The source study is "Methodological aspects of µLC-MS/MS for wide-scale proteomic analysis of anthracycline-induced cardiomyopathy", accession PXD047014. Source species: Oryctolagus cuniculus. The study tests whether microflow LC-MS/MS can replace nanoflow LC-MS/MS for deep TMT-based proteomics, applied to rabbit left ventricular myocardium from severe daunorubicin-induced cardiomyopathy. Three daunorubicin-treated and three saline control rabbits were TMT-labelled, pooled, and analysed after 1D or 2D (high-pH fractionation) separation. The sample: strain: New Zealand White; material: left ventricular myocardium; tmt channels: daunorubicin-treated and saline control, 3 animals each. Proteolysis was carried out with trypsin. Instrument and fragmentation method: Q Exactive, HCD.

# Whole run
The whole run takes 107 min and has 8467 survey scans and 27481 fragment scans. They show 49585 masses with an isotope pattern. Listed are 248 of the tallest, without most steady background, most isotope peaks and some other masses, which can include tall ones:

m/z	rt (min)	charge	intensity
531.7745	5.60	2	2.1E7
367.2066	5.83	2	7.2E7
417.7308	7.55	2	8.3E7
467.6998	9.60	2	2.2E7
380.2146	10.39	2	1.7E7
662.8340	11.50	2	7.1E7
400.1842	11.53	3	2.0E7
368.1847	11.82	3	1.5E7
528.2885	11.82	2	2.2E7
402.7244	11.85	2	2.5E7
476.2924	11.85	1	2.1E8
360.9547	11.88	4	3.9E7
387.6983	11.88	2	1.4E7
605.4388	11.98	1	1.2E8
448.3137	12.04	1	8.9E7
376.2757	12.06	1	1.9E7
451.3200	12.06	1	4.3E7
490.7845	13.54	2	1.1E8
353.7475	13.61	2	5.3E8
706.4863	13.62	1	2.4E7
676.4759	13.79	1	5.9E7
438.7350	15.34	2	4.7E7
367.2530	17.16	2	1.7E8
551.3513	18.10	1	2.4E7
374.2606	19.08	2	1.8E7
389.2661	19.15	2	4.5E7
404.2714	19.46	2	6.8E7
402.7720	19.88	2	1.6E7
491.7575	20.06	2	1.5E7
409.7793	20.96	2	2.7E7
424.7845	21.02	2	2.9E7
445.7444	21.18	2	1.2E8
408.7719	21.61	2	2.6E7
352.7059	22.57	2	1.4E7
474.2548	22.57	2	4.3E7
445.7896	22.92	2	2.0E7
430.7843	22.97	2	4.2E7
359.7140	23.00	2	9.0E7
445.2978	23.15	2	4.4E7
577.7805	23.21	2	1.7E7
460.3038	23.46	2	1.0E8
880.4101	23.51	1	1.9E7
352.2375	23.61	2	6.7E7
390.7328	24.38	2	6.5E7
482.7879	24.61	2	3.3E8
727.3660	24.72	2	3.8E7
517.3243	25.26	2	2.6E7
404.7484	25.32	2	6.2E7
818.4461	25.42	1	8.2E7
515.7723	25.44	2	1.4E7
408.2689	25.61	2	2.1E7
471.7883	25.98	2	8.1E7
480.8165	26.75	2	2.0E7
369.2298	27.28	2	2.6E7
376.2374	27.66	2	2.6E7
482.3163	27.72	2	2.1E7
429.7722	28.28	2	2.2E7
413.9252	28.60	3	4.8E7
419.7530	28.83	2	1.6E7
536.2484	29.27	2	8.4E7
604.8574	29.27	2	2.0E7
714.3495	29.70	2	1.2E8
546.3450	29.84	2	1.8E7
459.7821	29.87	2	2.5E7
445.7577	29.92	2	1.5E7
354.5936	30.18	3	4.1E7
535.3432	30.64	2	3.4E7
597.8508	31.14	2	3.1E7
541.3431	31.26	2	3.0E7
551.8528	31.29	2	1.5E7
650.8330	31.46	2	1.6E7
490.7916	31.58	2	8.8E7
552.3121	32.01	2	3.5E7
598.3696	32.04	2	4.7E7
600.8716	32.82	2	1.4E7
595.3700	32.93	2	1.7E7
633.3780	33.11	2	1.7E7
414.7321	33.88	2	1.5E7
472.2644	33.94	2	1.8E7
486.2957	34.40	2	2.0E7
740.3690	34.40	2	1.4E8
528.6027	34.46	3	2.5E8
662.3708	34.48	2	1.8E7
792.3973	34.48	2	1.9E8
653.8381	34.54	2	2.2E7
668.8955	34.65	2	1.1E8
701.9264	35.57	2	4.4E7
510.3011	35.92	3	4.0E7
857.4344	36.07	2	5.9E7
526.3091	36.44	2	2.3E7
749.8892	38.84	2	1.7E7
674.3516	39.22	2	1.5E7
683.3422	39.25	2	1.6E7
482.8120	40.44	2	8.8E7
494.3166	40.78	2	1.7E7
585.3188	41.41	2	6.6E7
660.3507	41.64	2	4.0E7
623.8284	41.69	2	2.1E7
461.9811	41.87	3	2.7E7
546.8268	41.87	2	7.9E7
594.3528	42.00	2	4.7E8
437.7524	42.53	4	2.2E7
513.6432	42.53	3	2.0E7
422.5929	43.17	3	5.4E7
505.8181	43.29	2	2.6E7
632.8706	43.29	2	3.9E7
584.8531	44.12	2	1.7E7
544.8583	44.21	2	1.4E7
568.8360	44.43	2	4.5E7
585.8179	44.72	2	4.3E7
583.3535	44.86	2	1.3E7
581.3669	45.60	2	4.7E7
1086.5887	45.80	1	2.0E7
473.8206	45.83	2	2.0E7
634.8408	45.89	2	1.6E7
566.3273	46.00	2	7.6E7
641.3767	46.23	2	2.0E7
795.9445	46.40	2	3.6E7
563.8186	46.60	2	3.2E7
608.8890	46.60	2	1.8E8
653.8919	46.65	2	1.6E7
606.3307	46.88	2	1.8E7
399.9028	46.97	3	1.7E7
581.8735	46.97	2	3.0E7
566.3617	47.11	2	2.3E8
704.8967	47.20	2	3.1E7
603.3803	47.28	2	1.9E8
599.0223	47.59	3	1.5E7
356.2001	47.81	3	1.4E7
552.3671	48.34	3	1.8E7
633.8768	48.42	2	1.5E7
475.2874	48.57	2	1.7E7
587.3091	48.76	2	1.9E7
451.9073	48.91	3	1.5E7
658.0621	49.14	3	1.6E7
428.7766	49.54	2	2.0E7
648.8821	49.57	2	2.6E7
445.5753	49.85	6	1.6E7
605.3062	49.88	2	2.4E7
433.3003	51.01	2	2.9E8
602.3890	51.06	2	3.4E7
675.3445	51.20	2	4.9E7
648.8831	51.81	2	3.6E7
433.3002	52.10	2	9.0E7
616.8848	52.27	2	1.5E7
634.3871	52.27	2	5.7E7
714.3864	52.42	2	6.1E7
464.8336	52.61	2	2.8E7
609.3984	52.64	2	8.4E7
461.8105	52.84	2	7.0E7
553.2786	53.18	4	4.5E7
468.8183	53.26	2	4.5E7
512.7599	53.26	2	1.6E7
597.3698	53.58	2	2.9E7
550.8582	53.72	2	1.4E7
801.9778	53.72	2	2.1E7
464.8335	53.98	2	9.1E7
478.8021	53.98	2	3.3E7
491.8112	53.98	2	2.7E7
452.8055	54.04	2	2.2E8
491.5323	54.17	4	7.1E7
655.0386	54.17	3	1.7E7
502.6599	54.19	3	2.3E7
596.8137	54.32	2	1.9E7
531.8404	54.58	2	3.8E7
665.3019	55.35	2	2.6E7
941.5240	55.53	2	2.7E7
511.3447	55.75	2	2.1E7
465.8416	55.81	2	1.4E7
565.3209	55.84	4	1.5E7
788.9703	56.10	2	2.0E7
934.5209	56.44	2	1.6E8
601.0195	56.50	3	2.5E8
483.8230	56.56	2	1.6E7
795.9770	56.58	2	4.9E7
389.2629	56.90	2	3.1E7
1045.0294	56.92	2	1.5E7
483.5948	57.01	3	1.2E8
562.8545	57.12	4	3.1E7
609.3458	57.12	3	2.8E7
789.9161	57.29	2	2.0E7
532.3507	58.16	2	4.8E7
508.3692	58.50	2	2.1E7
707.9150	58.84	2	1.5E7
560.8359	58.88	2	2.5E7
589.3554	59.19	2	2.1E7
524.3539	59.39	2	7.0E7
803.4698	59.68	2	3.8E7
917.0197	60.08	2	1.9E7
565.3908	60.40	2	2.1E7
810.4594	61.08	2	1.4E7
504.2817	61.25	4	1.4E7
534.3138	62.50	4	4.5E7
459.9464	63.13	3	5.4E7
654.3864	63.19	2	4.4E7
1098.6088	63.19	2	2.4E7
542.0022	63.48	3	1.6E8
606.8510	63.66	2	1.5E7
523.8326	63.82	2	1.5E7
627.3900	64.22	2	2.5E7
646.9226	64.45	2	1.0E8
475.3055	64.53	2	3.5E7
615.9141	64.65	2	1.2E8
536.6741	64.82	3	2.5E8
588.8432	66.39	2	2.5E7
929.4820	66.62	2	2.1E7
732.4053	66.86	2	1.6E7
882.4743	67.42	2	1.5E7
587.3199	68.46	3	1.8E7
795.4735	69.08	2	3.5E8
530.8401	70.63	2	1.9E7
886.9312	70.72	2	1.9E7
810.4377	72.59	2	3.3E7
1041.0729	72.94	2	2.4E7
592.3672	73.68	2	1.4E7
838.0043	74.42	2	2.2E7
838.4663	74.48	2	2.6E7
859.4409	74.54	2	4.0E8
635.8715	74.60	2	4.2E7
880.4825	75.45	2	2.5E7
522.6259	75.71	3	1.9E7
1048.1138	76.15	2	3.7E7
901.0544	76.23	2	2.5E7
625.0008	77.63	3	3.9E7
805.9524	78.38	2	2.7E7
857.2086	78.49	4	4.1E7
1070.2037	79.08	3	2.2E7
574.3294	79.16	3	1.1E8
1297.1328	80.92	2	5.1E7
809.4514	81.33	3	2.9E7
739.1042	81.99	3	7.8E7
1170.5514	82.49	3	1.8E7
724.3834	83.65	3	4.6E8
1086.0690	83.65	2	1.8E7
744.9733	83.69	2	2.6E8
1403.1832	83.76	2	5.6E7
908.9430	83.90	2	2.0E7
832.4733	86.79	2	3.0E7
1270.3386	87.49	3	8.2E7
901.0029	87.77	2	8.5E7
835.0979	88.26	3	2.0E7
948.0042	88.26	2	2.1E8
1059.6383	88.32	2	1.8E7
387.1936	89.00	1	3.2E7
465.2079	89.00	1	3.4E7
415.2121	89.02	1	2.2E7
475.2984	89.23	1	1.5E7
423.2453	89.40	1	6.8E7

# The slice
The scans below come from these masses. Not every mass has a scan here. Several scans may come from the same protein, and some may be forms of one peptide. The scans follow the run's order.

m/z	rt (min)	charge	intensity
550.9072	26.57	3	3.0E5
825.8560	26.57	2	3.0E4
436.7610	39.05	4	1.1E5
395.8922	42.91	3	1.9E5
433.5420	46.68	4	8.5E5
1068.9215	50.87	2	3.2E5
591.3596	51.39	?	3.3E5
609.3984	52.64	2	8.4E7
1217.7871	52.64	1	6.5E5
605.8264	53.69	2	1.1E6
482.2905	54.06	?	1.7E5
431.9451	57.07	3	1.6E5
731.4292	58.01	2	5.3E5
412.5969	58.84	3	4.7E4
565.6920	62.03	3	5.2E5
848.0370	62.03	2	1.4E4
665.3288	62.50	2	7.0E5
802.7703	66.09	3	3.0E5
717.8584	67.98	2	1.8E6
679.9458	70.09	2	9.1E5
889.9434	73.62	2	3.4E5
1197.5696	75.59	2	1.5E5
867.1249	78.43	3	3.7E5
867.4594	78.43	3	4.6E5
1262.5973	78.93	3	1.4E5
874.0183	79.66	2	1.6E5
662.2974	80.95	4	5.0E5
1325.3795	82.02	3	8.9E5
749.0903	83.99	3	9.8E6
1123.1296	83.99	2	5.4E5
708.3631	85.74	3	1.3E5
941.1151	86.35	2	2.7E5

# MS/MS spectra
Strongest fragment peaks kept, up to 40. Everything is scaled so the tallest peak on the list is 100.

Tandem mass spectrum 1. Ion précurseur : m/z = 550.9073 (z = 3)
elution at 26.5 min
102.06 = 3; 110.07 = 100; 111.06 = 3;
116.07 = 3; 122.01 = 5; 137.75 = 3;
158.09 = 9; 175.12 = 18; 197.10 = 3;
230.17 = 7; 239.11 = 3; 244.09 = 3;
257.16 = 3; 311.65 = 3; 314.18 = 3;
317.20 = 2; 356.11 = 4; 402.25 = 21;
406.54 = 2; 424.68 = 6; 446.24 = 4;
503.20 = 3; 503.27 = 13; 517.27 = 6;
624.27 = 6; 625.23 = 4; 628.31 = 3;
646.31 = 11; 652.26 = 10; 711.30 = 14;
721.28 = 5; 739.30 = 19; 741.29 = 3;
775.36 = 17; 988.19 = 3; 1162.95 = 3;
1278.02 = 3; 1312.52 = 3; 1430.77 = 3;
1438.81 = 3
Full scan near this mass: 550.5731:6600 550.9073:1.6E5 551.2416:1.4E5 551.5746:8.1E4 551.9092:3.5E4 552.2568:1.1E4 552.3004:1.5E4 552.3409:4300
Putative IDs:
#1 (tmt)-SEGC(mmts)SHEEDAGVR, 99%
From: Lysyl oxidase homolog (LOXL2, G1T7Q2)
Peak identities: 102.06: imm. E | 110.07: imm. H | 158.09: y1-NH3 | 175.12: y1 | 230.17: tag ion | 244.09: int(DAG) | 257.16: y2-NH3 | 314.18: y3-NH3 | 317.20: b1 | 402.25: y4 | 446.24: b2 | 503.20: b7++ | 503.27: b3 | 517.27: y5 | 624.27: a4 | 625.23: b9++ | 628.31: y6-H2O | 646.31: y6 | 652.26: b4 | 711.30: a5 | 721.28: b5-H2O | 739.30: b5 | 775.36: y7

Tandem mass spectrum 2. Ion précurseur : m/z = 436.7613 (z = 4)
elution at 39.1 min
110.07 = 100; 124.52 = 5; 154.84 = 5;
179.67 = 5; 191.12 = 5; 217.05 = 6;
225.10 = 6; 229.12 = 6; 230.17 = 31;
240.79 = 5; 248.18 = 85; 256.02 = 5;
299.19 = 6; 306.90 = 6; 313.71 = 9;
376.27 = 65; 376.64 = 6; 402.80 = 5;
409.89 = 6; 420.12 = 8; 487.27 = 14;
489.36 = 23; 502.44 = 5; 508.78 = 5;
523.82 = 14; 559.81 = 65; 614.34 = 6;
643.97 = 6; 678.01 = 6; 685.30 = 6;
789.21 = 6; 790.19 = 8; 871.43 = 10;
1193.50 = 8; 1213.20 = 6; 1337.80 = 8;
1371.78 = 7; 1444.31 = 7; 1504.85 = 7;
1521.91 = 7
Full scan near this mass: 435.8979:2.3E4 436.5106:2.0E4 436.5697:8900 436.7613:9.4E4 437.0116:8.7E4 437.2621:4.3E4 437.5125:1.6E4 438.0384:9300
Putative IDs: unidentified

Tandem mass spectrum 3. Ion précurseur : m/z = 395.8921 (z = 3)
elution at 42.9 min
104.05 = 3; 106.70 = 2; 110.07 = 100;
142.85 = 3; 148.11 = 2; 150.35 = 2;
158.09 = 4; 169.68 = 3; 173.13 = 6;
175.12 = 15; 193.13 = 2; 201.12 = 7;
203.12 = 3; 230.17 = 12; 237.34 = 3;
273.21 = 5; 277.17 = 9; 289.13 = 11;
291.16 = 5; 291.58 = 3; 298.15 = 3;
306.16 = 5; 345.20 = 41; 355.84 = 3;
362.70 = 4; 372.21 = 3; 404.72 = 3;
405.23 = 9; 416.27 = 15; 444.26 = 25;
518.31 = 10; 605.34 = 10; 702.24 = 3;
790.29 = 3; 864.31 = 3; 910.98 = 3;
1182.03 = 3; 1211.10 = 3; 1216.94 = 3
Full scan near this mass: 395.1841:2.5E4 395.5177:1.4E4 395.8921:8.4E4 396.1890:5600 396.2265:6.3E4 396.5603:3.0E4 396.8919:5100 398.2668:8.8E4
Putative IDs:
#1 (tmt)-DVHSLVMR, 99%
From: SPRY domain-containing protein 7 (SPRYD7, G1TGP7)
Peak identities: 104.05: imm. M | 110.07: imm. H | 158.09: y1-NH3 | 173.13: int(SL-CO) | 175.12: y1 | 201.12: int(SL) | 230.17: tag ion | 289.13: y2-NH3 | 291.16: b3++ | 306.16: y2 | 345.20: b1 | 362.70: y6-H2O++ | 405.23: y3 | 416.27: a2 | 444.26: b2 | 518.31: y4 | 605.34: y5

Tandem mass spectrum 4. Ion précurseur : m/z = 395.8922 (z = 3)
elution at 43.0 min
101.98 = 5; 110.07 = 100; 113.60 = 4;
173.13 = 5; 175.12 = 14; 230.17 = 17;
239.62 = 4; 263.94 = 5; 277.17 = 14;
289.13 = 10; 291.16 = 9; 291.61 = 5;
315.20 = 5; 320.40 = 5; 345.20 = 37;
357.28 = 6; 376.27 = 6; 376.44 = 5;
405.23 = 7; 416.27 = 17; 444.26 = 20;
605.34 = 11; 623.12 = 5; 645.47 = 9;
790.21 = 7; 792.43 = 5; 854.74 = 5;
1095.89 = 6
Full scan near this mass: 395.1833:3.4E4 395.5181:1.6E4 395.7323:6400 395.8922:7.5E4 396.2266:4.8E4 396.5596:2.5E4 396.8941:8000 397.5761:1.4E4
Same precursor as scan 3 and at about the same time. Shared peaks include scan 3's b1, b2, b3++, y1, y3 and y5.
Putative IDs:
#1 (tmt)-DVHSLVMR, 95%
From: SPRY domain-containing protein 7 (SPRYD7, G1TGP7)
Peak identities: 110.07: imm. H | 175.12: y1 | 230.17: tag ion | 289.13: y2-NH3 | 291.16: b3++ | 345.20: b1 | 405.23: y3 | 416.27: a2 | 444.26: b2 | 605.34: y5

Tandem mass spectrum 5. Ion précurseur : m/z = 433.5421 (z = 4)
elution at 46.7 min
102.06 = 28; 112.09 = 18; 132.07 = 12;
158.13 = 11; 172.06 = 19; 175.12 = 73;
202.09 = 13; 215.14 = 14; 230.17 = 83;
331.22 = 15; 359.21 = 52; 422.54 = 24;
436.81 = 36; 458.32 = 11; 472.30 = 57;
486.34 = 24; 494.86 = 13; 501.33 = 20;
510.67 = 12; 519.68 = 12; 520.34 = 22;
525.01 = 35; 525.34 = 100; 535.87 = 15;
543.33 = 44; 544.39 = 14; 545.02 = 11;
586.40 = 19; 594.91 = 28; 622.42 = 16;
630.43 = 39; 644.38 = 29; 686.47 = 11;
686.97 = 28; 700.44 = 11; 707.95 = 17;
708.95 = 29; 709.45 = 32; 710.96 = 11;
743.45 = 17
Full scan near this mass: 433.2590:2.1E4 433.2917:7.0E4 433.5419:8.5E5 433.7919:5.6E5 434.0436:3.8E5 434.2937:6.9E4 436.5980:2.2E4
Putative IDs:
#1 (tmt)-EIATVVK(tmt)K(tmt)R, 99%
From: Aspartate aminotransferase, mitochondrial (GOT2, P12345)
Peak identities: 102.06: imm. E | 112.09: imm. R-NH3 | 175.12: y1 | 230.17: tag ion | 331.22: a1 | 359.21: b1 | 436.81: y3-NH3++ | 458.32: y8+++ | 472.30: b2 | 486.34: y4-NH3++ | 494.86: y4++ | 535.87: y5-NH3++ | 543.33: b3 | 544.39: y5++ | 586.40: y6-NH3++ | 594.91: y6++ | 630.43: y7++ | 644.38: b4 | 686.97: y8++ | 743.45: b5

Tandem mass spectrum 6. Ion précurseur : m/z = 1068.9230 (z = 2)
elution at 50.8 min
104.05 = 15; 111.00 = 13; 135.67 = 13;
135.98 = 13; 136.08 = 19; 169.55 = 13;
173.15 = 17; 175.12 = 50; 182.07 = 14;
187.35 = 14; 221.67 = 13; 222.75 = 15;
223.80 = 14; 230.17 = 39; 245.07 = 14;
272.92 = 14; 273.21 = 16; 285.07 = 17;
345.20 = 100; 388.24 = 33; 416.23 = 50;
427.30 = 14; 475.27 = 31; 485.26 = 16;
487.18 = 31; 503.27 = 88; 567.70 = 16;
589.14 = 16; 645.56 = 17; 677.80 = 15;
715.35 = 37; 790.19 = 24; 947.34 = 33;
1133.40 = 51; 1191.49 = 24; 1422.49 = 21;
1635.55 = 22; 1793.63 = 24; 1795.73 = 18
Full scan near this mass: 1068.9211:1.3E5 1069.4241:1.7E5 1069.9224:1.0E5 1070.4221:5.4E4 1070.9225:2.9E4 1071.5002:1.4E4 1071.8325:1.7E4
Putative IDs:
#1 (tmt)-DASPDSSDADEMAEC(mmts)YR, 99%
From: Chloride channel CLIC-like protein 1 (CLCC1, G1SIT0)
Peak identities: 104.05: imm. M | 136.08: imm. Y | 175.12: y1 | 230.17: tag ion | 245.07: int(DE) | 345.20: b1 | 388.24: a2 | 416.23: b2 | 475.27: a3 | 485.26: b3-H2O | 487.18: y3 | 503.27: b3 | 715.35: b5 | 947.34: y7 | 1133.40: y9 | 1422.49: y12

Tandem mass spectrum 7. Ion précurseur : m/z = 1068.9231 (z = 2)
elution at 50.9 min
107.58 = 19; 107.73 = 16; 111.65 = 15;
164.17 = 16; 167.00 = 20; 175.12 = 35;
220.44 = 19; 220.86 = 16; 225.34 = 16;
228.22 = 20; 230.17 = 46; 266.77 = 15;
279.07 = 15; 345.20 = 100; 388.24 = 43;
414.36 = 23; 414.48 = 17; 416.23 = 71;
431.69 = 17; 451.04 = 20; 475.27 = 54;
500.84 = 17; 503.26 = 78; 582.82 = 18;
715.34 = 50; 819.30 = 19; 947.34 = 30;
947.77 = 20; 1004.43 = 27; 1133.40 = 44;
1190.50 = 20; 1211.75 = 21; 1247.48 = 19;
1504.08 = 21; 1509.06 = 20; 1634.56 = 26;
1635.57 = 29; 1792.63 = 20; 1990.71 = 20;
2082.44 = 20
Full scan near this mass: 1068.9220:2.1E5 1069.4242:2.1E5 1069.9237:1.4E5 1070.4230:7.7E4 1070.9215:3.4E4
Same precursor as scan 6 and at about the same time. Recurring here: that scan's b1, b2, b3, b5, y1, y7 and y9.
Putative IDs:
#1 (tmt)-DASPDSSDADEMAEC(mmts)YR, 90%
From: Chloride channel CLIC-like protein 1 (CLCC1, G1SIT0)
Peak identities: 175.12: y1 | 230.17: tag ion | 345.20: b1 | 388.24: a2 | 416.23: b2 | 475.27: a3 | 503.26: b3 | 715.34: b5 | 947.34: y7 | 1004.43: b8 | 1133.40: y9 | 1190.50: b10 | 1634.56: y14 | 1635.57: y14 isotope | 1792.63: y16

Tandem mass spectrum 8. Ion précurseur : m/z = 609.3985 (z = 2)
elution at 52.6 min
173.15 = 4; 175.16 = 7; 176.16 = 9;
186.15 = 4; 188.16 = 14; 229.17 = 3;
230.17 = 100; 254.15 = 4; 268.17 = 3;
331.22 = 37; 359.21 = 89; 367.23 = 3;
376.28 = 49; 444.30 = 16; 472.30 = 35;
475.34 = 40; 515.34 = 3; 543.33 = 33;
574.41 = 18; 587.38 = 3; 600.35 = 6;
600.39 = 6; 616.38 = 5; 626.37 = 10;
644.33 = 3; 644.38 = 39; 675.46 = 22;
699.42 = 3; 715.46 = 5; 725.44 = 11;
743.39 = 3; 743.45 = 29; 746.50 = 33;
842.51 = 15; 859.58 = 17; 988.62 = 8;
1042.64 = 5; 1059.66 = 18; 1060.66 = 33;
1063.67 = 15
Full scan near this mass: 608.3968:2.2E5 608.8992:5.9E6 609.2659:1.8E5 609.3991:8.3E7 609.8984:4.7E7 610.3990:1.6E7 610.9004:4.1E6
Relative to scan 5, this peptide measures about 513.36 Da lighter. Shared peaks include scan 5's b1, b2, b3, b4 and b5.
Putative IDs:
#1 (tmt)-EIATVVK(tmt), 98%
From: Aspartate aminotransferase, mitochondrial (GOT2, P12345)
Peak identities: 230.17: tag ion | 331.22: a1 | 359.21: b1 | 376.28: y1 | 444.30: a2 | 472.30: b2 | 475.34: y2 | 515.34: a3 | 543.33: b3 | 574.41: y3 | 600.39: parent-H2O++ | 616.38: a4 | 626.37: b4-H2O | 644.38: b4 | 675.46: y4 | 715.46: a5 | 725.44: b5-H2O | 743.45: b5 | 746.50: y5 | 842.51: b6 | 859.58: y6

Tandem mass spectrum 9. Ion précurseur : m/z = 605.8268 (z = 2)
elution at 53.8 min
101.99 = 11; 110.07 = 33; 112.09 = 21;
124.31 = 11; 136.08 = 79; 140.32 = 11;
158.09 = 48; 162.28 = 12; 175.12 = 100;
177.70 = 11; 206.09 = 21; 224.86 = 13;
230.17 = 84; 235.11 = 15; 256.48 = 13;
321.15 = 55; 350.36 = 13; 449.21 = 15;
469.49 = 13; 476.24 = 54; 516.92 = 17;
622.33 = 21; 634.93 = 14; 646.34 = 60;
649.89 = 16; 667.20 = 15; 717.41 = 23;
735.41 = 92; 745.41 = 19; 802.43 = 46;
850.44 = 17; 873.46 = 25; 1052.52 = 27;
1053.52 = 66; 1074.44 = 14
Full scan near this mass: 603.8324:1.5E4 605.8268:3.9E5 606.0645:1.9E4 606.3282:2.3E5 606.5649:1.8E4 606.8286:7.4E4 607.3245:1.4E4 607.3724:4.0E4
Putative IDs:
#1 (tmt)-MN(deam)LGVGAYR, 99%
From: Aspartate aminotransferase, mitochondrial (GOT2, P12345)
Peak identities: 112.09: imm. R-NH3 | 136.08: imm. Y | 158.09: y1-NH3 | 175.12: y1 | 230.17: tag ion | 235.11: int(AY) | 321.15: y2-NH3 | 449.21: y4-NH3 | 476.24: b2 | 622.33: y6 | 646.34: b4 | 717.41: a5 | 735.41: y7 | 745.41: b5 | 802.43: b6 | 850.44: y8 | 873.46: b7

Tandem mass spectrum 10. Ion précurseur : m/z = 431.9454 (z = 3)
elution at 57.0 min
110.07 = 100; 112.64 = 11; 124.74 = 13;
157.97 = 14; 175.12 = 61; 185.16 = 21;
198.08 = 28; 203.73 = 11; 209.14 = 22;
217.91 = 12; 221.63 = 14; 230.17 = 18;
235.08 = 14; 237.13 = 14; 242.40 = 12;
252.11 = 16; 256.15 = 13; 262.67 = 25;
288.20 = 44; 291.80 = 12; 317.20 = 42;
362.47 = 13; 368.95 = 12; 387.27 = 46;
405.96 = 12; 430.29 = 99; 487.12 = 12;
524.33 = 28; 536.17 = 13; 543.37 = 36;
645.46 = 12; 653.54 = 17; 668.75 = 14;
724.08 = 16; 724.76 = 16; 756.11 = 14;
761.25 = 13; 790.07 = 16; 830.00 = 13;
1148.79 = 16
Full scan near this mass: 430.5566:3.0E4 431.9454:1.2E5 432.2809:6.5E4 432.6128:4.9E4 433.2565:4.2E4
Putative IDs:
#1 (tmt)-SIILNHVIR, 99%
From: Engulfment and cell motility 2 (ELMO2, A0A5F9CXJ8)
Peak identities: 110.07: imm. H | 175.12: y1 | 209.14: int(HV-CO) | 230.17: tag ion | 237.13: int(HV) | 252.11: int(NH) | 262.67: y4++ | 288.20: y2 | 317.20: b1 | 387.27: y3 | 430.29: b2 | 524.33: y4 | 543.37: b3

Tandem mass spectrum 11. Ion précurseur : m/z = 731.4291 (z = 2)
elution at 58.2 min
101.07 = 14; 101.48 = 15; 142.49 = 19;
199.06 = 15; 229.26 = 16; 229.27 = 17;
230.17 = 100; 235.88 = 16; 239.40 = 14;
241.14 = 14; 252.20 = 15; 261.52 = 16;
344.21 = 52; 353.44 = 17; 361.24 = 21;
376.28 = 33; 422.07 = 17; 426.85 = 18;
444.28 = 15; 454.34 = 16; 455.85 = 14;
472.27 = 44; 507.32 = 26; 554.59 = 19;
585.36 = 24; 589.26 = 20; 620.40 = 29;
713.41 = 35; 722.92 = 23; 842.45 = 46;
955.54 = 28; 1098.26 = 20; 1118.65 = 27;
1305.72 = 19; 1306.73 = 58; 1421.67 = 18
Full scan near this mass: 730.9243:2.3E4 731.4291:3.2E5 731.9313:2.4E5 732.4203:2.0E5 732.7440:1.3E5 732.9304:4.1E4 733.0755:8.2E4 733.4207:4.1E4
Putative IDs:
#1 (tmt)-NQLQEIMK(tmt), 99%
From: Annexin A8 (ANXA8, O97529)
Peak identities: 101.07: imm. Q | 230.17: tag ion | 344.21: b1 | 376.28: y1 | 444.28: a2 | 472.27: b2 | 507.32: y2 | 585.36: b3 | 620.40: y3 | 713.41: b4 | 722.92: parent-NH3++ | 842.45: b5 | 955.54: b6 | 1118.65: y7

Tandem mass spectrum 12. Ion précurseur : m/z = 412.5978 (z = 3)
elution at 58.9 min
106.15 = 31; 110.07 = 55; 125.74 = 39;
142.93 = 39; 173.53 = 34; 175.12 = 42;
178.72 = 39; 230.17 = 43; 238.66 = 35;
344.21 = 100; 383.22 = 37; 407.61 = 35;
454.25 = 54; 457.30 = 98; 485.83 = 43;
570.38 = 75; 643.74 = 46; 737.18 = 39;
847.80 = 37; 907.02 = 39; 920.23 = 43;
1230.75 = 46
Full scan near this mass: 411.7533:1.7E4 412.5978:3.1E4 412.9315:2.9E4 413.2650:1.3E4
Putative IDs:
#1 (tmt)-NLLVLAAHR, 99%
From: Ubiquitin-like modifier-activating enzyme ATG7 (ATG7, A0A5F9CHR8)
Peak identities: 110.07: imm. H | 175.12: y1 | 230.17: tag ion | 344.21: b1 | 383.22: y3 | 454.25: y4 | 457.30: b2 | 570.38: b3

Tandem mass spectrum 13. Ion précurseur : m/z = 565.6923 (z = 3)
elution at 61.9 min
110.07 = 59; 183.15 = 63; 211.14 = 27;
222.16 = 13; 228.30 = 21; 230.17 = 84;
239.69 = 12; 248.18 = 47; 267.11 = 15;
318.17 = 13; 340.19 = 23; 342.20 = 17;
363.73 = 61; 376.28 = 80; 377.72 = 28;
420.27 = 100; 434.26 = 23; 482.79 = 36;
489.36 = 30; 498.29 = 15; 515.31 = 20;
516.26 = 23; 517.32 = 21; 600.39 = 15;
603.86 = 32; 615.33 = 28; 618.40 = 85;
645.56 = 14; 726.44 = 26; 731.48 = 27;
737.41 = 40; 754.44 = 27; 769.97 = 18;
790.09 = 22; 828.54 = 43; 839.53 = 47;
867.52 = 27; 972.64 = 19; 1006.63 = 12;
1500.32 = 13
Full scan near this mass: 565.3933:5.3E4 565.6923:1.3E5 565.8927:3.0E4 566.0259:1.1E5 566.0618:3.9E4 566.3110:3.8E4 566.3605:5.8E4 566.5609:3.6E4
Putative IDs:
#1 (tmt)-ERPAAIPIEIK(tmt), 99%
From: non-specific serine/threonine protein kinase (STK38L, A0A5F9C678)
Peak identities: 183.15: int(IP-CO) | 211.14: int(IP) | 230.17: tag ion | 340.19: int(PIE) | 342.20: b4++ | 376.28: y1 | 377.72: b5++ | 434.26: b6++ | 482.79: b7++ | 489.36: y2 | 498.29: b2-NH3 | 515.31: b2 | 600.39: y3-H2O | 603.86: b9++ | 618.40: y3 | 726.44: a5 | 731.48: y4 | 737.41: b5-NH3 | 754.44: b5 | 828.54: y5 | 839.53: a6 | 867.52: b6

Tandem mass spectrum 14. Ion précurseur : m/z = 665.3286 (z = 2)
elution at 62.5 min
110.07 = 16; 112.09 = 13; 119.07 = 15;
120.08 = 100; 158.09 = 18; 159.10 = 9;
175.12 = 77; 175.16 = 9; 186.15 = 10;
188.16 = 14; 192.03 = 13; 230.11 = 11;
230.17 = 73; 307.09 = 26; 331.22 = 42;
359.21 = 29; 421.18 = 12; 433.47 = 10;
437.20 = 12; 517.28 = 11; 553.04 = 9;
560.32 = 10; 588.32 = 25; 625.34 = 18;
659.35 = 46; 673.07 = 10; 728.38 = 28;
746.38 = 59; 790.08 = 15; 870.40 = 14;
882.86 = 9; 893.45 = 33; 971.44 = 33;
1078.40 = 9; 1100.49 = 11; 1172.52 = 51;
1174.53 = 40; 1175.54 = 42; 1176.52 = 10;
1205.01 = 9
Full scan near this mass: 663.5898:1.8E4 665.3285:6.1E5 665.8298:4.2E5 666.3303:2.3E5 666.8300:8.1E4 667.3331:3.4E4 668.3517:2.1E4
Putative IDs:
#1 (tmt)-ETGAASFLC(mmts)R, 99%
From: Tripeptidyl-peptidase 2 (TPP2, G1T748)
Peak identities: 112.09: imm. R-NH3 | 120.08: imm. F | 158.09: y1-NH3 | 175.12: y1 | 230.11: int(TGA) | 230.17: tag ion | 307.09: y2-NH3 | 331.22: a1 | 359.21: b1 | 437.20: y3 | 517.28: b3 | 560.32: a4 | 588.32: b4 | 659.35: b5 | 728.38: b6-H2O | 746.38: b6 | 870.40: y8 | 893.45: b7 | 971.44: y9

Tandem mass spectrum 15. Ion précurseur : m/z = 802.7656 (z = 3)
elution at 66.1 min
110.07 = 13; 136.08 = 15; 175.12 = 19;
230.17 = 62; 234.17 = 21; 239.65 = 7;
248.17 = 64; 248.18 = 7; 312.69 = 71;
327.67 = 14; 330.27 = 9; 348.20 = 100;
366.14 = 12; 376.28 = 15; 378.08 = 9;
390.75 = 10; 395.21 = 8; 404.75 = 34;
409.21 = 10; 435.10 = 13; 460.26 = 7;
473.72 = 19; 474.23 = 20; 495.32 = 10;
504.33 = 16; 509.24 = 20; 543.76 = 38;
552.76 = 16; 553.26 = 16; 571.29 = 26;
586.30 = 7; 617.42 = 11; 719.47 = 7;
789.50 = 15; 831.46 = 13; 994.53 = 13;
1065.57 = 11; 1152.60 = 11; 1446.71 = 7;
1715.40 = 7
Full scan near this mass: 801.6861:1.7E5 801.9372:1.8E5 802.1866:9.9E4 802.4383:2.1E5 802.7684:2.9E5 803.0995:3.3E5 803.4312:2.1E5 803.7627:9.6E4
Putative IDs:
#1 (tmt)-KHEALMSDLSAYGSSIQALR, 90%
From: Spectrin alpha chain, non-erythrocytic 1 (SPTAN1, G1T346)
Peak identities: 110.07: imm. H | 136.08: imm. Y | 175.12: y1 | 230.17: tag ion | 239.65: b2-NH3++ | 248.17: b2++ | 312.69: b3++ | 330.27: a1 | 348.20: b4++ | 404.75: b5++ | 495.32: b2 | 571.29: b8++ | 831.46: y8 | 994.53: y9 | 1065.57: y10 | 1152.60: y11

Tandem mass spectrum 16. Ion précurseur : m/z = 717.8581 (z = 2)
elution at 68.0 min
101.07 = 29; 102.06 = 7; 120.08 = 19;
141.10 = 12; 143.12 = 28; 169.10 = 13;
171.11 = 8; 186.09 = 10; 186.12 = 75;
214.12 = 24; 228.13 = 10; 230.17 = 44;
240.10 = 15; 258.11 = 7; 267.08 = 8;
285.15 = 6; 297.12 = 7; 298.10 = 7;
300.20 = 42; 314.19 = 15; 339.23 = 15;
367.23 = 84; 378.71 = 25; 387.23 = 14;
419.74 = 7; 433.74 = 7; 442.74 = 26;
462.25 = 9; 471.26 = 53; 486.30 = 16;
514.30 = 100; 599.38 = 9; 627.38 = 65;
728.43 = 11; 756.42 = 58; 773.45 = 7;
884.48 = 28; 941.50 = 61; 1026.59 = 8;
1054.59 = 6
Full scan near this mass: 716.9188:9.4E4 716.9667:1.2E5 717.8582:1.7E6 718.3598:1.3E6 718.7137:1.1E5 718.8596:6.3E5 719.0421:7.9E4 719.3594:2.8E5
Putative IDs:
#1 (tmt)-HFIEQGINVC(mmts), 99%
From: Aspartate aminotransferase, mitochondrial (GOT2, P12345)
Peak identities: 101.07: imm. Q | 102.06: imm. E | 120.08: imm. F | 143.12: int(GI-CO) | 171.11: int(GI) | 186.09: int(QG) | 186.12: int(NV-CO) | 214.12: int(NV) | 228.13: int(IN) | 230.17: tag ion | 240.10: int(EQ-H2O) | 258.11: int(EQ) | 267.08: y2 | 285.15: int(GIN) | 339.23: a1 | 367.23: b1 | 433.74: b5-H2O++ | 442.74: b5++ | 462.25: b6-H2O++ | 471.26: b6++ | 486.30: a2 | 514.30: b2 | 599.38: a3 | 627.38: b3 | 728.43: a4 | 756.42: b4 | 884.48: b5 | 941.50: b6 | 1026.59: a7 | 1054.59: b7

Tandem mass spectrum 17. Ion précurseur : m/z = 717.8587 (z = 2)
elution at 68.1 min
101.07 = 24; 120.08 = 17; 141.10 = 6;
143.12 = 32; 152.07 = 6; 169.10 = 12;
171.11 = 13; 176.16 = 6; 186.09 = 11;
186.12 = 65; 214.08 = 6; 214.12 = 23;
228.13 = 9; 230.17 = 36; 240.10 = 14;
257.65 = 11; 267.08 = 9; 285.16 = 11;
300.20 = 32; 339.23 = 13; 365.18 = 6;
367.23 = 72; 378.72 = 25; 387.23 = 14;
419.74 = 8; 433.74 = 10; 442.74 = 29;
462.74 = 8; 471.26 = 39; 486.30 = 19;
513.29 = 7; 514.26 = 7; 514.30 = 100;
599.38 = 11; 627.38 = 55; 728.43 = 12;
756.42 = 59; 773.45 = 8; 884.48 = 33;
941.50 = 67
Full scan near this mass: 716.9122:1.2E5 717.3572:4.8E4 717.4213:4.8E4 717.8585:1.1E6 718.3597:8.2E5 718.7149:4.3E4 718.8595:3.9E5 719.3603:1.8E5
Same precursor as scan 16 and at about the same time. Shared peaks include scan 16's b2, b3, b4, b5, b5++, b6, b6++ and y2.
Putative IDs:
#1 (tmt)-HFIEQGINVC(mmts), 99%
From: Aspartate aminotransferase, mitochondrial (GOT2, P12345)
Peak identities: 101.07: imm. Q | 120.08: imm. F | 143.12: int(GI-CO) | 171.11: int(GI) | 186.09: int(QG) | 186.12: int(NV-CO) | 214.12: int(NV) | 228.13: int(IN) | 230.17: tag ion | 267.08: y2 | 285.16: int(GIN) | 339.23: a1 | 367.23: b1 | 433.74: b5-H2O++ | 442.74: b5++ | 462.74: b6-NH3++ | 471.26: b6++ | 486.30: a2 | 514.30: b2 | 599.38: a3 | 627.38: b3 | 728.43: a4 | 756.42: b4 | 884.48: b5 | 941.50: b6

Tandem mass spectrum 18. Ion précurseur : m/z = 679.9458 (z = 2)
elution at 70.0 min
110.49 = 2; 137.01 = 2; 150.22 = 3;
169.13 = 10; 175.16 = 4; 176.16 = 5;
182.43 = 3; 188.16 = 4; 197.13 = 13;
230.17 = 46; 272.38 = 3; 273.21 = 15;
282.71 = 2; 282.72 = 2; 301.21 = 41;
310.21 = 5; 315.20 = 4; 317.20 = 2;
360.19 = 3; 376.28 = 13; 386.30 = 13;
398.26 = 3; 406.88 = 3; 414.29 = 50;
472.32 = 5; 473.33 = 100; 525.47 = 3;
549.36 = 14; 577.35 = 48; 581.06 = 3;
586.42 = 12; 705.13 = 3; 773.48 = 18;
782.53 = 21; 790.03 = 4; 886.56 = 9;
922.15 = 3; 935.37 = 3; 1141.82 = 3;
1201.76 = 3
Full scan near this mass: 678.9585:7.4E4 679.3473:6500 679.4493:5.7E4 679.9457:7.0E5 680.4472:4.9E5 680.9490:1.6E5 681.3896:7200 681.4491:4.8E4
Putative IDs:
#1 (tmt)-ALYPVIPK(tmt), 99%
From: Polyribonucleotide nucleotidyltransferase 1, mitochondrial (PNPT1, G1SRY1)
Peak identities: 169.13: int(PV-CO) | 197.13: int(PV) | 230.17: tag ion | 273.21: a1 | 301.21: b1 | 310.21: int(PVI) | 360.19: int(YPV) | 376.28: y1 | 386.30: a2 | 414.29: b2 | 473.33: y2 | 549.36: a3 | 577.35: b3 | 586.42: y3 | 773.48: b5 | 782.53: y5 | 886.56: b6

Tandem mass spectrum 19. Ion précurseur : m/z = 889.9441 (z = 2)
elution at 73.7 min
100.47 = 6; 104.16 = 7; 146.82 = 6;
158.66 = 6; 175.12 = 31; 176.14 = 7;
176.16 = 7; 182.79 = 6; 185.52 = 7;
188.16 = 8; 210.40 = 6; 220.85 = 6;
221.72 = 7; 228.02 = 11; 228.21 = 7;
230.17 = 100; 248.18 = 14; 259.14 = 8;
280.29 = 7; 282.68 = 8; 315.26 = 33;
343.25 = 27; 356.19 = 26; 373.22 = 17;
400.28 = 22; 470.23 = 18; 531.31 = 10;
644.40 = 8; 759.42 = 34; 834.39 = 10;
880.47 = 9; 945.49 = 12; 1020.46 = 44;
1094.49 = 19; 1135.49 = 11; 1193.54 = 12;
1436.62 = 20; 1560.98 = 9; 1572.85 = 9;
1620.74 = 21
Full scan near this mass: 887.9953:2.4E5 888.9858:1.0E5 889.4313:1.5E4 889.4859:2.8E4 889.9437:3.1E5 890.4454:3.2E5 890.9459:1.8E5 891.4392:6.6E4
Putative IDs:
#1 (tmt)-IGMIDGEC(mmts)VVNPTR, 99%
From: Polyribonucleotide nucleotidyltransferase 1, mitochondrial (PNPT1, G1SRY1)
Peak identities: 175.12: y1 | 230.17: tag ion | 259.14: y2-NH3 | 315.26: a1 | 343.25: b1 | 356.19: y3-NH3 | 373.22: y3 | 400.28: b2 | 470.23: y4-NH3 | 531.31: b3 | 644.40: b4 | 759.42: b5 | 834.39: y7 | 945.49: b7 | 1020.46: y9 | 1094.49: b8 | 1135.49: y10 | 1193.54: b9 | 1436.62: y13

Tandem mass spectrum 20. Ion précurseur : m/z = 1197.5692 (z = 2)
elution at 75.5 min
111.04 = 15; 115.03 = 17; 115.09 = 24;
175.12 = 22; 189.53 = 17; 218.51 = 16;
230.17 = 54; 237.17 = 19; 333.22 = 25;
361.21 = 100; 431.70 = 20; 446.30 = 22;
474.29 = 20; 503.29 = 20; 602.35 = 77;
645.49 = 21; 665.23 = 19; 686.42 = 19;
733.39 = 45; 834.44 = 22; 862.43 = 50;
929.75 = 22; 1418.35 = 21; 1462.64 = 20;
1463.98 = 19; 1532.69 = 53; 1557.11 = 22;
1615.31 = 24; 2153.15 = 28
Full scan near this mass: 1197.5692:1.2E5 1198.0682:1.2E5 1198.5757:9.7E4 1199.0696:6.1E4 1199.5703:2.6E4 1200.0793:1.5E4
Putative IDs:
#1 (tmt)-MIQMEPQFGGAPC(mmts)PETVQR, 90%
From: Spondin-1 (SPON1, G1T155)
Peak identities: 175.12: y1 | 230.17: tag ion | 333.22: a1 | 361.21: b1 | 446.30: a2 | 474.29: b2 | 503.29: y4 | 602.35: b3 | 733.39: b4 | 834.44: a5 | 862.43: b5 | 1532.69: y14

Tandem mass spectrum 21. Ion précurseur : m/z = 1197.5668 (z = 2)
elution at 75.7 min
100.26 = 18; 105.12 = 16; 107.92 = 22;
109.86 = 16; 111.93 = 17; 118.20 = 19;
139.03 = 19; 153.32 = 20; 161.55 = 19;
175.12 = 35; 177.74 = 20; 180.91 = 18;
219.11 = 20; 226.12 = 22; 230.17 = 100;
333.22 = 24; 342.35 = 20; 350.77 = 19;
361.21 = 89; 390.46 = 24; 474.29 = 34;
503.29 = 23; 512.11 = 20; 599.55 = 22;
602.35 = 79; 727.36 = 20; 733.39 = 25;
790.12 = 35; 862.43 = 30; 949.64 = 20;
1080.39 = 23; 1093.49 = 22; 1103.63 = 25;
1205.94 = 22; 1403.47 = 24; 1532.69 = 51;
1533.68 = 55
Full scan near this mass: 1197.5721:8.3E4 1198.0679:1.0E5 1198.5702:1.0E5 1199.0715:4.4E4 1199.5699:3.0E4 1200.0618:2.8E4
The same precursor as scan 20 and at about the same time. Recurring here: that scan's b1, b2, b3, b4, b5, y1, y4 and y14.
Putative IDs:
#1 (tmt)-MIQMEPQFGGAPC(mmts)PETVQR, 90%
From: Spondin-1 (SPON1, G1T155)
Peak identities: 175.12: y1 | 226.12: int(GAP) | 230.17: tag ion | 333.22: a1 | 361.21: b1 | 474.29: b2 | 503.29: y4 | 602.35: b3 | 733.39: b4 | 862.43: b5 | 1532.69: y14 | 1533.68: y14 isotope

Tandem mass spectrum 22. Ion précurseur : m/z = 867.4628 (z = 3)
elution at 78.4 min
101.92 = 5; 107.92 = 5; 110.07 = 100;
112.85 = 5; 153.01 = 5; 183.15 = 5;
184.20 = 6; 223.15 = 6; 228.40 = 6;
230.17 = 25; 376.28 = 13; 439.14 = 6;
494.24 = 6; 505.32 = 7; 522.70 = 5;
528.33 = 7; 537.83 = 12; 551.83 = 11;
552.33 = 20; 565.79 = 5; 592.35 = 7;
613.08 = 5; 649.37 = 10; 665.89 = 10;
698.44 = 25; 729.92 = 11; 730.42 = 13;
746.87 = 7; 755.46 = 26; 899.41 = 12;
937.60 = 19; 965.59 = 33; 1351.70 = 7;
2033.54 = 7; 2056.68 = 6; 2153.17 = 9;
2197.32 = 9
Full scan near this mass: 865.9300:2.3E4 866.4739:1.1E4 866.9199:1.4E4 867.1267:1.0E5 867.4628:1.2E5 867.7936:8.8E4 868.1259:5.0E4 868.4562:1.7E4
Putative IDs:
#1 (tmt)-LGQGIGPIHLNEIEC(mmts)TGSEK(tmt) at M+1, 98%
From: Lysyl oxidase homolog (LOXL2, G1T7Q2)
Peak identities: 110.07: imm. H | 230.17: tag ion | 376.28: y1 | 494.24: int(HLNE) | 505.32: y2 | 528.33: b3 | 551.83: b9++ | 552.33: b9++ isotope | 592.35: y3 | 649.37: y4 | 698.44: b5 | 729.92: b12++ | 730.42: b12++ isotope | 755.46: b6 | 899.41: y6 | 937.60: a8 | 965.59: b8

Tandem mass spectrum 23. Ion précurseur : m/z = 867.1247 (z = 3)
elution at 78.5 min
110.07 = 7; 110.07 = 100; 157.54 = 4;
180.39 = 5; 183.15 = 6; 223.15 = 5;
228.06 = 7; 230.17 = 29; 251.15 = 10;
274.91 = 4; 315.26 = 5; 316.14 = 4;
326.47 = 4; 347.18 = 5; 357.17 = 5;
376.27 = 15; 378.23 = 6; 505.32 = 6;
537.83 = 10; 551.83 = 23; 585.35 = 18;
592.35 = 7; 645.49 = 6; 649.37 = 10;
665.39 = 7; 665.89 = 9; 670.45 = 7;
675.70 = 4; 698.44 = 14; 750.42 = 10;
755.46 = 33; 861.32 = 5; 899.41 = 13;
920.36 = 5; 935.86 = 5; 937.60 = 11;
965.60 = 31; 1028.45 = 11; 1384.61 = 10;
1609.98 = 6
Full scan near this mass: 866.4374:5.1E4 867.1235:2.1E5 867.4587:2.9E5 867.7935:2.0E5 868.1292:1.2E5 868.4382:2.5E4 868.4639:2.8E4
Putative IDs:
#1 (tmt)-LGQGIGPIHLNEIEC(mmts)TGSEK(tmt), 99%
From: Lysyl oxidase homolog (LOXL2, G1T7Q2)
Peak identities: 110.07: imm. H | 223.15: int(IH-CO) | 230.17: tag ion | 251.15: int(IH) | 315.26: a1 | 357.17: int(LNE) | 376.27: y1 | 505.32: y2 | 551.83: b9++ | 585.35: b4 | 592.35: y3 | 649.37: y4 | 665.39: b11++ | 665.89: b11++ isotope | 670.45: a5 | 698.44: b5 | 750.42: y5 | 755.46: b6 | 899.41: y6 | 937.60: a8 | 965.60: b8 | 1028.45: y7 | 1384.61: y10

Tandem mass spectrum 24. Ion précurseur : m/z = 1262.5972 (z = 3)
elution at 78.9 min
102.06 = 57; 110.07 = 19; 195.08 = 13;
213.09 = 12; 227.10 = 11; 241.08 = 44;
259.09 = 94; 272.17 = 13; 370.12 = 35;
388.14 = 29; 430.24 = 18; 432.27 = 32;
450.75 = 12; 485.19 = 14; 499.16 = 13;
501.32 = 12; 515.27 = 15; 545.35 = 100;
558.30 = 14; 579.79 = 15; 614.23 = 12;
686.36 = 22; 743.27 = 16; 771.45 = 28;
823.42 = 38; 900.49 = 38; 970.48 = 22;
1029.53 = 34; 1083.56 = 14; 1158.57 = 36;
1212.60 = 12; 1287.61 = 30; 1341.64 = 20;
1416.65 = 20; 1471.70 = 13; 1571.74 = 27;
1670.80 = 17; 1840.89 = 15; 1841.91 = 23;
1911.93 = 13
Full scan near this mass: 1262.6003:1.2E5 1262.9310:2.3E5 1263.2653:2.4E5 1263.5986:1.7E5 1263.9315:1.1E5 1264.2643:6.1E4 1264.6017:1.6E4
Putative IDs:
#1 (tmt)-TTLPEEEEEEEEEAAGLVTEEELFHQQGTPR, 99%
From: Lamin-B1 (LMNB1, G1ST69)
Peak identities: 102.06: imm. E | 110.07: imm. H | 227.10: int(PE) | 241.08: int(EE-H2O) | 259.09: int(EE) | 272.17: y2 | 370.12: int(EEE-H2O) | 388.14: int(EEE) | 430.24: y4 | 432.27: b2 | 485.19: int(PEEE) | 545.35: b3 | 558.30: y5 | 614.23: int(PEEEE) | 686.36: y6 | 743.27: int(PEEEEE) | 771.45: b5 | 823.42: y7 | 900.49: b6 | 970.48: y8 | 1029.53: b7 | 1083.56: y9 | 1158.57: b8 | 1212.60: y10 | 1287.61: b9 | 1341.64: y11 | 1416.65: b10 | 1571.74: y13 | 1670.80: y14

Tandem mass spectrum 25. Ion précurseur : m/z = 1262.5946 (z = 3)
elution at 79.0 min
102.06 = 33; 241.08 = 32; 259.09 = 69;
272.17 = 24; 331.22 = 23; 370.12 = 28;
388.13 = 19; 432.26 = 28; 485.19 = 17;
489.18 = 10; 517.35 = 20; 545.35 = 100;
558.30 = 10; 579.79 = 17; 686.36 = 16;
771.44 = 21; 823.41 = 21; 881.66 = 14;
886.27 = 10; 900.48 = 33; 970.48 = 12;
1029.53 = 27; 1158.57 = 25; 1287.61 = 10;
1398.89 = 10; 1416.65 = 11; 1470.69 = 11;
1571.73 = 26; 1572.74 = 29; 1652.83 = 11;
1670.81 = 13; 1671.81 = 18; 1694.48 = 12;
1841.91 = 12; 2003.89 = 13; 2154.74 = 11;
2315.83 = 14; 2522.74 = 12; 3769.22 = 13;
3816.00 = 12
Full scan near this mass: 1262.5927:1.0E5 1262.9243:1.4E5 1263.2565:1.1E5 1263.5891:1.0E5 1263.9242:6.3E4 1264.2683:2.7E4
Same precursor as scan 24 and at about the same time. Recurring here: that scan's b10, y2, y5, y6, y7, y8, y13 and y14.
Putative IDs:
#1 (tmt)-TTLPEEEEEEEEEAAGLVTEEELFHQQGTPR, 99%
From: Lamin-B1 (LMNB1, G1ST69)
Peak identities: 102.06: imm. E | 241.08: int(EE-H2O) | 259.09: int(EE) | 272.17: y2 | 331.22: b1 | 370.12: int(EEE-H2O) | 388.13: int(EEE) | 432.26: b2 | 485.19: int(PEEE) | 489.18: int(TEEE) | 517.35: a3 | 545.35: b3 | 558.30: y5 | 686.36: y6 | 771.44: b5 | 823.41: y7 | 900.48: b6 | 970.48: y8 | 1029.53: b7 | 1158.57: b8 | 1287.61: b9 | 1416.65: b10 | 1470.69: y12 | 1571.73: y13 | 1572.74: y13 isotope | 1670.81: y14 | 1671.81: y14 isotope

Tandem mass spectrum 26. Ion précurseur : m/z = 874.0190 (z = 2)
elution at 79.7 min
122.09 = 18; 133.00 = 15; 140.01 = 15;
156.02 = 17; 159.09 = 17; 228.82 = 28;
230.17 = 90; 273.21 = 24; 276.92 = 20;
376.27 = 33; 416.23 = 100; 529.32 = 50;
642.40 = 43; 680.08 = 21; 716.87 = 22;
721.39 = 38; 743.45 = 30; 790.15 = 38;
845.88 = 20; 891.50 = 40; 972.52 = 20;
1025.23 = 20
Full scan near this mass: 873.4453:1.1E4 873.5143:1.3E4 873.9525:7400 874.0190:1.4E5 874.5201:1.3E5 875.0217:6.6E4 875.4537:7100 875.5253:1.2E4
Putative IDs:
#1 (tmt)-ADLLTLGLSEEK(tmt), 99%
From: COMM domain-containing protein (G1T773)
Peak identities: 230.17: tag ion | 273.21: a1 | 376.27: y1 | 416.23: b2 | 529.32: b3 | 642.40: b4 | 721.39: y4 | 743.45: b5 | 891.50: y6

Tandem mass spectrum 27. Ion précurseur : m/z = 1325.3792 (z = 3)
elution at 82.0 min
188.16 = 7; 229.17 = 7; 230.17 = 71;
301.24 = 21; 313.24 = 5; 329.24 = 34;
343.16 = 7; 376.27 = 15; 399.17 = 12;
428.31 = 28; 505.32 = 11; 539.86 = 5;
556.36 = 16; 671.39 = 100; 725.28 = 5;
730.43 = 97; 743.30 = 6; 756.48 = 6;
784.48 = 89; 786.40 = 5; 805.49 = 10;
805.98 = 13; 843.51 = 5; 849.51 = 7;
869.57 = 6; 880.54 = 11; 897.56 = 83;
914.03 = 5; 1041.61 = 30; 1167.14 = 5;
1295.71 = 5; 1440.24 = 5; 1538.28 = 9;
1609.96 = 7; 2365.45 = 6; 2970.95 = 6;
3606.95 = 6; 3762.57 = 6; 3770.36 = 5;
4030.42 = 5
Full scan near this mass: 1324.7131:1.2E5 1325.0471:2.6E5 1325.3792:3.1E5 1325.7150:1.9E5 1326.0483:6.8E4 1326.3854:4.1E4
Putative IDs:
#1 (tmt)-VVQDLIPWDAGTDSGVTYESPNK(tmt)PTIPQEK(tmt) at M+2, 90%
From: Spondin-1 (SPON1, G1T155)
Peak identities: 230.17: tag ion | 301.24: a1 | 329.24: b1 | 343.16: int(VQD) | 376.27: y1 | 399.17: int(PWD) | 428.31: b2 | 505.32: y2 | 556.36: b3 | 671.39: b4 | 730.43: y4 | 756.48: a5 | 784.48: b5 | 805.49: y10++ | 805.98: y10++ isotope | 843.51: y5 | 869.57: a6 | 880.54: int(PNK(tmt)PTI) | 897.56: b6 | 1041.61: y7 | 1167.14: y17++ | 1295.71: b9 | 1538.28: y24++ | 1609.96: y10

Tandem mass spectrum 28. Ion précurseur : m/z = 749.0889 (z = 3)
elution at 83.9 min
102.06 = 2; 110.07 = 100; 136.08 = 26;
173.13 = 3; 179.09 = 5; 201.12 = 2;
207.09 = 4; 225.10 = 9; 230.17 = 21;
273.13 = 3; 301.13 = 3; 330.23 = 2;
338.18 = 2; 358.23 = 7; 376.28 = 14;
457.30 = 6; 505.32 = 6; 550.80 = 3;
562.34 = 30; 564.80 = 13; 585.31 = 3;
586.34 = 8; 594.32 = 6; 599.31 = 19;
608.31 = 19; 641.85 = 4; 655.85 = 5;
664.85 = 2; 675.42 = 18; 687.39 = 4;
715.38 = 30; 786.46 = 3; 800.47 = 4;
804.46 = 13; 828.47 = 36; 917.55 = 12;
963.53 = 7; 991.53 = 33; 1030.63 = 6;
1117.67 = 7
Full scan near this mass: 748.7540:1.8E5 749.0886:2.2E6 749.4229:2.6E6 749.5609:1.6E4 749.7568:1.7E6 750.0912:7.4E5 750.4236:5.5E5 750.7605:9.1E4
Putative IDs:
#1 (tmt)-QVEELYHSLLELGEK(tmt), 99%
From: Spectrin alpha chain, non-erythrocytic 1 (SPTAN1, G1T346)
Peak identities: 102.06: imm. E | 110.07: imm. H | 136.08: imm. Y | 173.13: int(SL-CO) | 201.12: int(SL) | 207.09: int(HS-H2O) | 225.10: int(HS) | 230.17: tag ion | 273.13: int(YH-CO) | 301.13: int(YH) | 330.23: a1 | 338.18: int(HSL) | 358.23: b1 | 376.28: y1 | 457.30: b2 | 505.32: y2 | 562.34: y3 | 564.80: b7++ | 586.34: b3 | 599.31: b8-H2O++ | 608.31: b8++ | 655.85: b9-H2O++ | 664.85: b9++ | 675.42: y4 | 687.39: a4 | 715.38: b4 | 800.47: a5 | 804.46: y5 | 828.47: b5 | 917.55: y6 | 963.53: a6 | 991.53: b6 | 1030.63: y7 | 1117.67: y8

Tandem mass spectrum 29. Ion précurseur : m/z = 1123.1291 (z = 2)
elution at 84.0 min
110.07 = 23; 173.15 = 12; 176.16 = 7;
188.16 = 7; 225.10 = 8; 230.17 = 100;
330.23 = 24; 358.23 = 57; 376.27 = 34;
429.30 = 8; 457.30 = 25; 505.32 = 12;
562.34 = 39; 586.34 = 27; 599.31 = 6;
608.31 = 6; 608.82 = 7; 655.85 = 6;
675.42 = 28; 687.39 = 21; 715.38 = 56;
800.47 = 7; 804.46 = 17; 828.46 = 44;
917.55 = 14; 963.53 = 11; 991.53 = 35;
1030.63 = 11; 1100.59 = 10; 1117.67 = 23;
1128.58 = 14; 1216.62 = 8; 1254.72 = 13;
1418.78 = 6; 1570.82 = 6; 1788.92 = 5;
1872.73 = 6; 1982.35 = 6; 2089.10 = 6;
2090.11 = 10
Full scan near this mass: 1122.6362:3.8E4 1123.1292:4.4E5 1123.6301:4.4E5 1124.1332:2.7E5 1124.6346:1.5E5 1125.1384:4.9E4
The same neutral mass as scan 28, at another charge and at about the same time. The peaks in common include scan 28's y1, y2, y3, y4, y5, y6, y7 and y8.
Putative IDs:
#1 (tmt)-QVEELYHSLLELGEK(tmt), 99%
From: Spectrin alpha chain, non-erythrocytic 1 (SPTAN1, G1T346)
Peak identities: 110.07: imm. H | 225.10: int(HS) | 230.17: tag ion | 330.23: a1 | 358.23: b1 | 376.27: y1 | 429.30: a2 | 457.30: b2 | 505.32: y2 | 562.34: y3 | 586.34: b3 | 599.31: b8-H2O++ | 608.31: b8++ | 608.82: b8++ isotope | 655.85: b9-H2O++ | 675.42: y4 | 687.39: a4 | 715.38: b4 | 800.47: a5 | 804.46: y5 | 828.46: b5 | 917.55: y6 | 963.53: a6 | 991.53: b6 | 1030.63: y7 | 1100.59: a7 | 1117.67: y8 | 1128.58: b7 | 1254.72: y9 | 1570.82: b11

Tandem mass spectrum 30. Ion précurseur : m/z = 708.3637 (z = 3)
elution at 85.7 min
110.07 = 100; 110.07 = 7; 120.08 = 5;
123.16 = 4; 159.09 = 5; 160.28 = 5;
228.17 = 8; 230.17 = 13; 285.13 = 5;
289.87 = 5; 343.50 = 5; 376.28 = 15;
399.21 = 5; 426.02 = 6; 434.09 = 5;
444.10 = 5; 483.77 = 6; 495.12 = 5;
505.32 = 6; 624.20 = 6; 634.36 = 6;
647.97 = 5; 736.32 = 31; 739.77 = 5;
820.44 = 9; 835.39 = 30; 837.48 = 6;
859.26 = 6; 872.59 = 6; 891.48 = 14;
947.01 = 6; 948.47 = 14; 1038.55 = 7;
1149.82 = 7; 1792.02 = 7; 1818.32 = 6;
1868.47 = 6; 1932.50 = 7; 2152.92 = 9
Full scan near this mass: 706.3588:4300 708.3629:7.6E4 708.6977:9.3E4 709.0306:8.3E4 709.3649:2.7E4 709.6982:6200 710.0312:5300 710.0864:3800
Putative IDs:
#1 (tmt)-C(mmts)IEDVIHFAWEEK(tmt), 99%
From: alanine transaminase (GPT2, G1T9U7)
Peak identities: 110.07: imm. H | 120.08: imm. F | 159.09: imm. W | 230.17: tag ion | 285.13: int(HF) | 376.28: y1 | 505.32: y2 | 634.36: y3 | 736.32: b4 | 820.44: y4 | 835.39: b5 | 891.48: y5 | 948.47: b6 | 1038.55: y6

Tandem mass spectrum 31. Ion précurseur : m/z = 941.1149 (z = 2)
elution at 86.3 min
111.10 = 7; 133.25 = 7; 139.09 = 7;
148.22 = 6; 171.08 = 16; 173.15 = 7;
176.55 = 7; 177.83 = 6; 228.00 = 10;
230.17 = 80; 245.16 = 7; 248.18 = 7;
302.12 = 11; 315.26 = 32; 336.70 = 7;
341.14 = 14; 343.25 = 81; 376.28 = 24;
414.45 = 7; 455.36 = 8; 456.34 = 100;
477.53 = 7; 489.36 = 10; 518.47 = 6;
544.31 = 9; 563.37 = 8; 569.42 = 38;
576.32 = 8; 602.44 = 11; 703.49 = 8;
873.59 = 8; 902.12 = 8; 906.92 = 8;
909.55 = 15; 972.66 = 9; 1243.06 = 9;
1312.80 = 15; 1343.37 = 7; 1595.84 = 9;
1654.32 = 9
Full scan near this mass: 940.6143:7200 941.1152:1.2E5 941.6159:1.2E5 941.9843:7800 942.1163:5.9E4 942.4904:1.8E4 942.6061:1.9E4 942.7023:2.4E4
Putative IDs:
#1 (tmt)-IIIPQDVGLTILK(tmt), 99%
From: a variant or close relative of Heat shock protein family A (Hsp70) member 12B (HSPA12B, G1T3X8)
Peak identities: 230.17: tag ion | 315.26: a1 | 341.14: int(PQD) | 343.25: b1 | 376.28: y1 | 456.34: b2 | 489.36: y2 | 569.42: b3 | 602.44: y3 | 703.49: y4 | 873.59: y6 | 909.55: b6 | 972.66: y7 | 1312.80: y10

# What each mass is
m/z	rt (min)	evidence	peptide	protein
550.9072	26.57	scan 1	(tmt)-SEGC(mmts)SHEEDAGVR	LOXL2
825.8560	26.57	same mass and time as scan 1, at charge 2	(tmt)-SEGC(mmts)SHEEDAGVR	LOXL2
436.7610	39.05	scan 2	unknown	-
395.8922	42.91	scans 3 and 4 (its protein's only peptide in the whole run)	(tmt)-DVHSLVMR	SPRYD7 (rests on one peptide)
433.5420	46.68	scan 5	(tmt)-EIATVVK(tmt)K(tmt)R	GOT2
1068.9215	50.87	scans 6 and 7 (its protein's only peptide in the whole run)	(tmt)-DASPDSSDADEMAEC(mmts)YR	CLCC1 (rests on one peptide)
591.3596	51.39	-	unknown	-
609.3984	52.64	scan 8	(tmt)-EIATVVK(tmt)	GOT2
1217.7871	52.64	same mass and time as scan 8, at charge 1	(tmt)-EIATVVK(tmt)	GOT2
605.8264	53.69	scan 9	(tmt)-MN(deam)LGVGAYR	GOT2
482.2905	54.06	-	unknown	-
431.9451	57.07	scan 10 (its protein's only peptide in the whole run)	(tmt)-SIILNHVIR	ELMO2 (rests on one peptide)
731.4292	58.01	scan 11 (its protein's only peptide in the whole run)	(tmt)-NQLQEIMK(tmt)	ANXA8 (rests on one peptide)
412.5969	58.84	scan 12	(tmt)-NLLVLAAHR	ATG7
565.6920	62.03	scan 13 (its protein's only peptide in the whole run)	(tmt)-ERPAAIPIEIK(tmt)	STK38L (rests on one peptide)
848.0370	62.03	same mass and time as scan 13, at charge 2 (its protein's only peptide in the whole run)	(tmt)-ERPAAIPIEIK(tmt)	STK38L (rests on one peptide)
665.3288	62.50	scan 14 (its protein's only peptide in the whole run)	(tmt)-ETGAASFLC(mmts)R	TPP2 (rests on one peptide)
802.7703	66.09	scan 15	(tmt)-KHEALMSDLSAYGSSIQALR	SPTAN1
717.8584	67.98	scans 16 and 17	(tmt)-HFIEQGINVC(mmts)	GOT2
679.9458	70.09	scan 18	(tmt)-ALYPVIPK(tmt)	PNPT1
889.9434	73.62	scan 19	(tmt)-IGMIDGEC(mmts)VVNPTR	PNPT1
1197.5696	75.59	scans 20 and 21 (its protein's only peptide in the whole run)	(tmt)-MIQMEPQFGGAPC(mmts)PETVQR	SPON1 (rests on one peptide)
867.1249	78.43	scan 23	(tmt)-LGQGIGPIHLNEIEC(mmts)TGSEK(tmt)	LOXL2
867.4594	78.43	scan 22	(tmt)-LGQGIGPIHLNEIEC(mmts)TGSEK(tmt) at M+1	LOXL2
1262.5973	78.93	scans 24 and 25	(tmt)-TTLPEEEEEEEEEAAGLVTEEELFHQQGTPR	LMNB1
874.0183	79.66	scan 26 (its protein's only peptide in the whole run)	(tmt)-ADLLTLGLSEEK(tmt)	COMM domain-containing protein (G1T773) (rests on one peptide)
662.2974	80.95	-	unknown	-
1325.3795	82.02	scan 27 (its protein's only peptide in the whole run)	(tmt)-VVQDLIPWDAGTDSGVTYESPNK(tmt)PTIPQEK(tmt) at M+2	SPON1 (rests on one peptide)
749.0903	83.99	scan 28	(tmt)-QVEELYHSLLELGEK(tmt)	SPTAN1
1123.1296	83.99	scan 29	(tmt)-QVEELYHSLLELGEK(tmt)	SPTAN1
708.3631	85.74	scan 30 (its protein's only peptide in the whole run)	(tmt)-C(mmts)IEDVIHFAWEEK(tmt)	GPT2 (rests on one peptide)
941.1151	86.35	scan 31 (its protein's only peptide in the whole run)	(tmt)-IIIPQDVGLTILK(tmt)	a variant or close relative of HSPA12B (rests on one peptide)

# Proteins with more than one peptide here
- Scans 1, 22 and 23: 2 peptides of Lysyl oxidase homolog (LOXL2, G1T7Q2). These scans cover residues 595-614 and 625-637 of its 987 residues.
- Scans 5, 8, 9, 16 and 17: 4 peptides of Aspartate aminotransferase, mitochondrial (GOT2, P12345). These scans cover residues 60-68, 228-236 and 263-272 of its 430 residues.
- Scans 15, 28 and 29: 2 peptides of Spectrin alpha chain, non-erythrocytic 1 (SPTAN1, G1T346). These scans cover residues 974-993 and 1111-1125 of its 2541 residues.
- Scans 18 and 19: 2 peptides of Polyribonucleotide nucleotidyltransferase 1, mitochondrial (PNPT1, G1SRY1). These scans cover residues 193-206 and 457-464 of its 784 residues.
- Scans 20, 21 and 27: 2 peptides of Spondin-1 (SPON1, G1T155). These scans cover residues 346-375 and 694-712 of its 844 residues.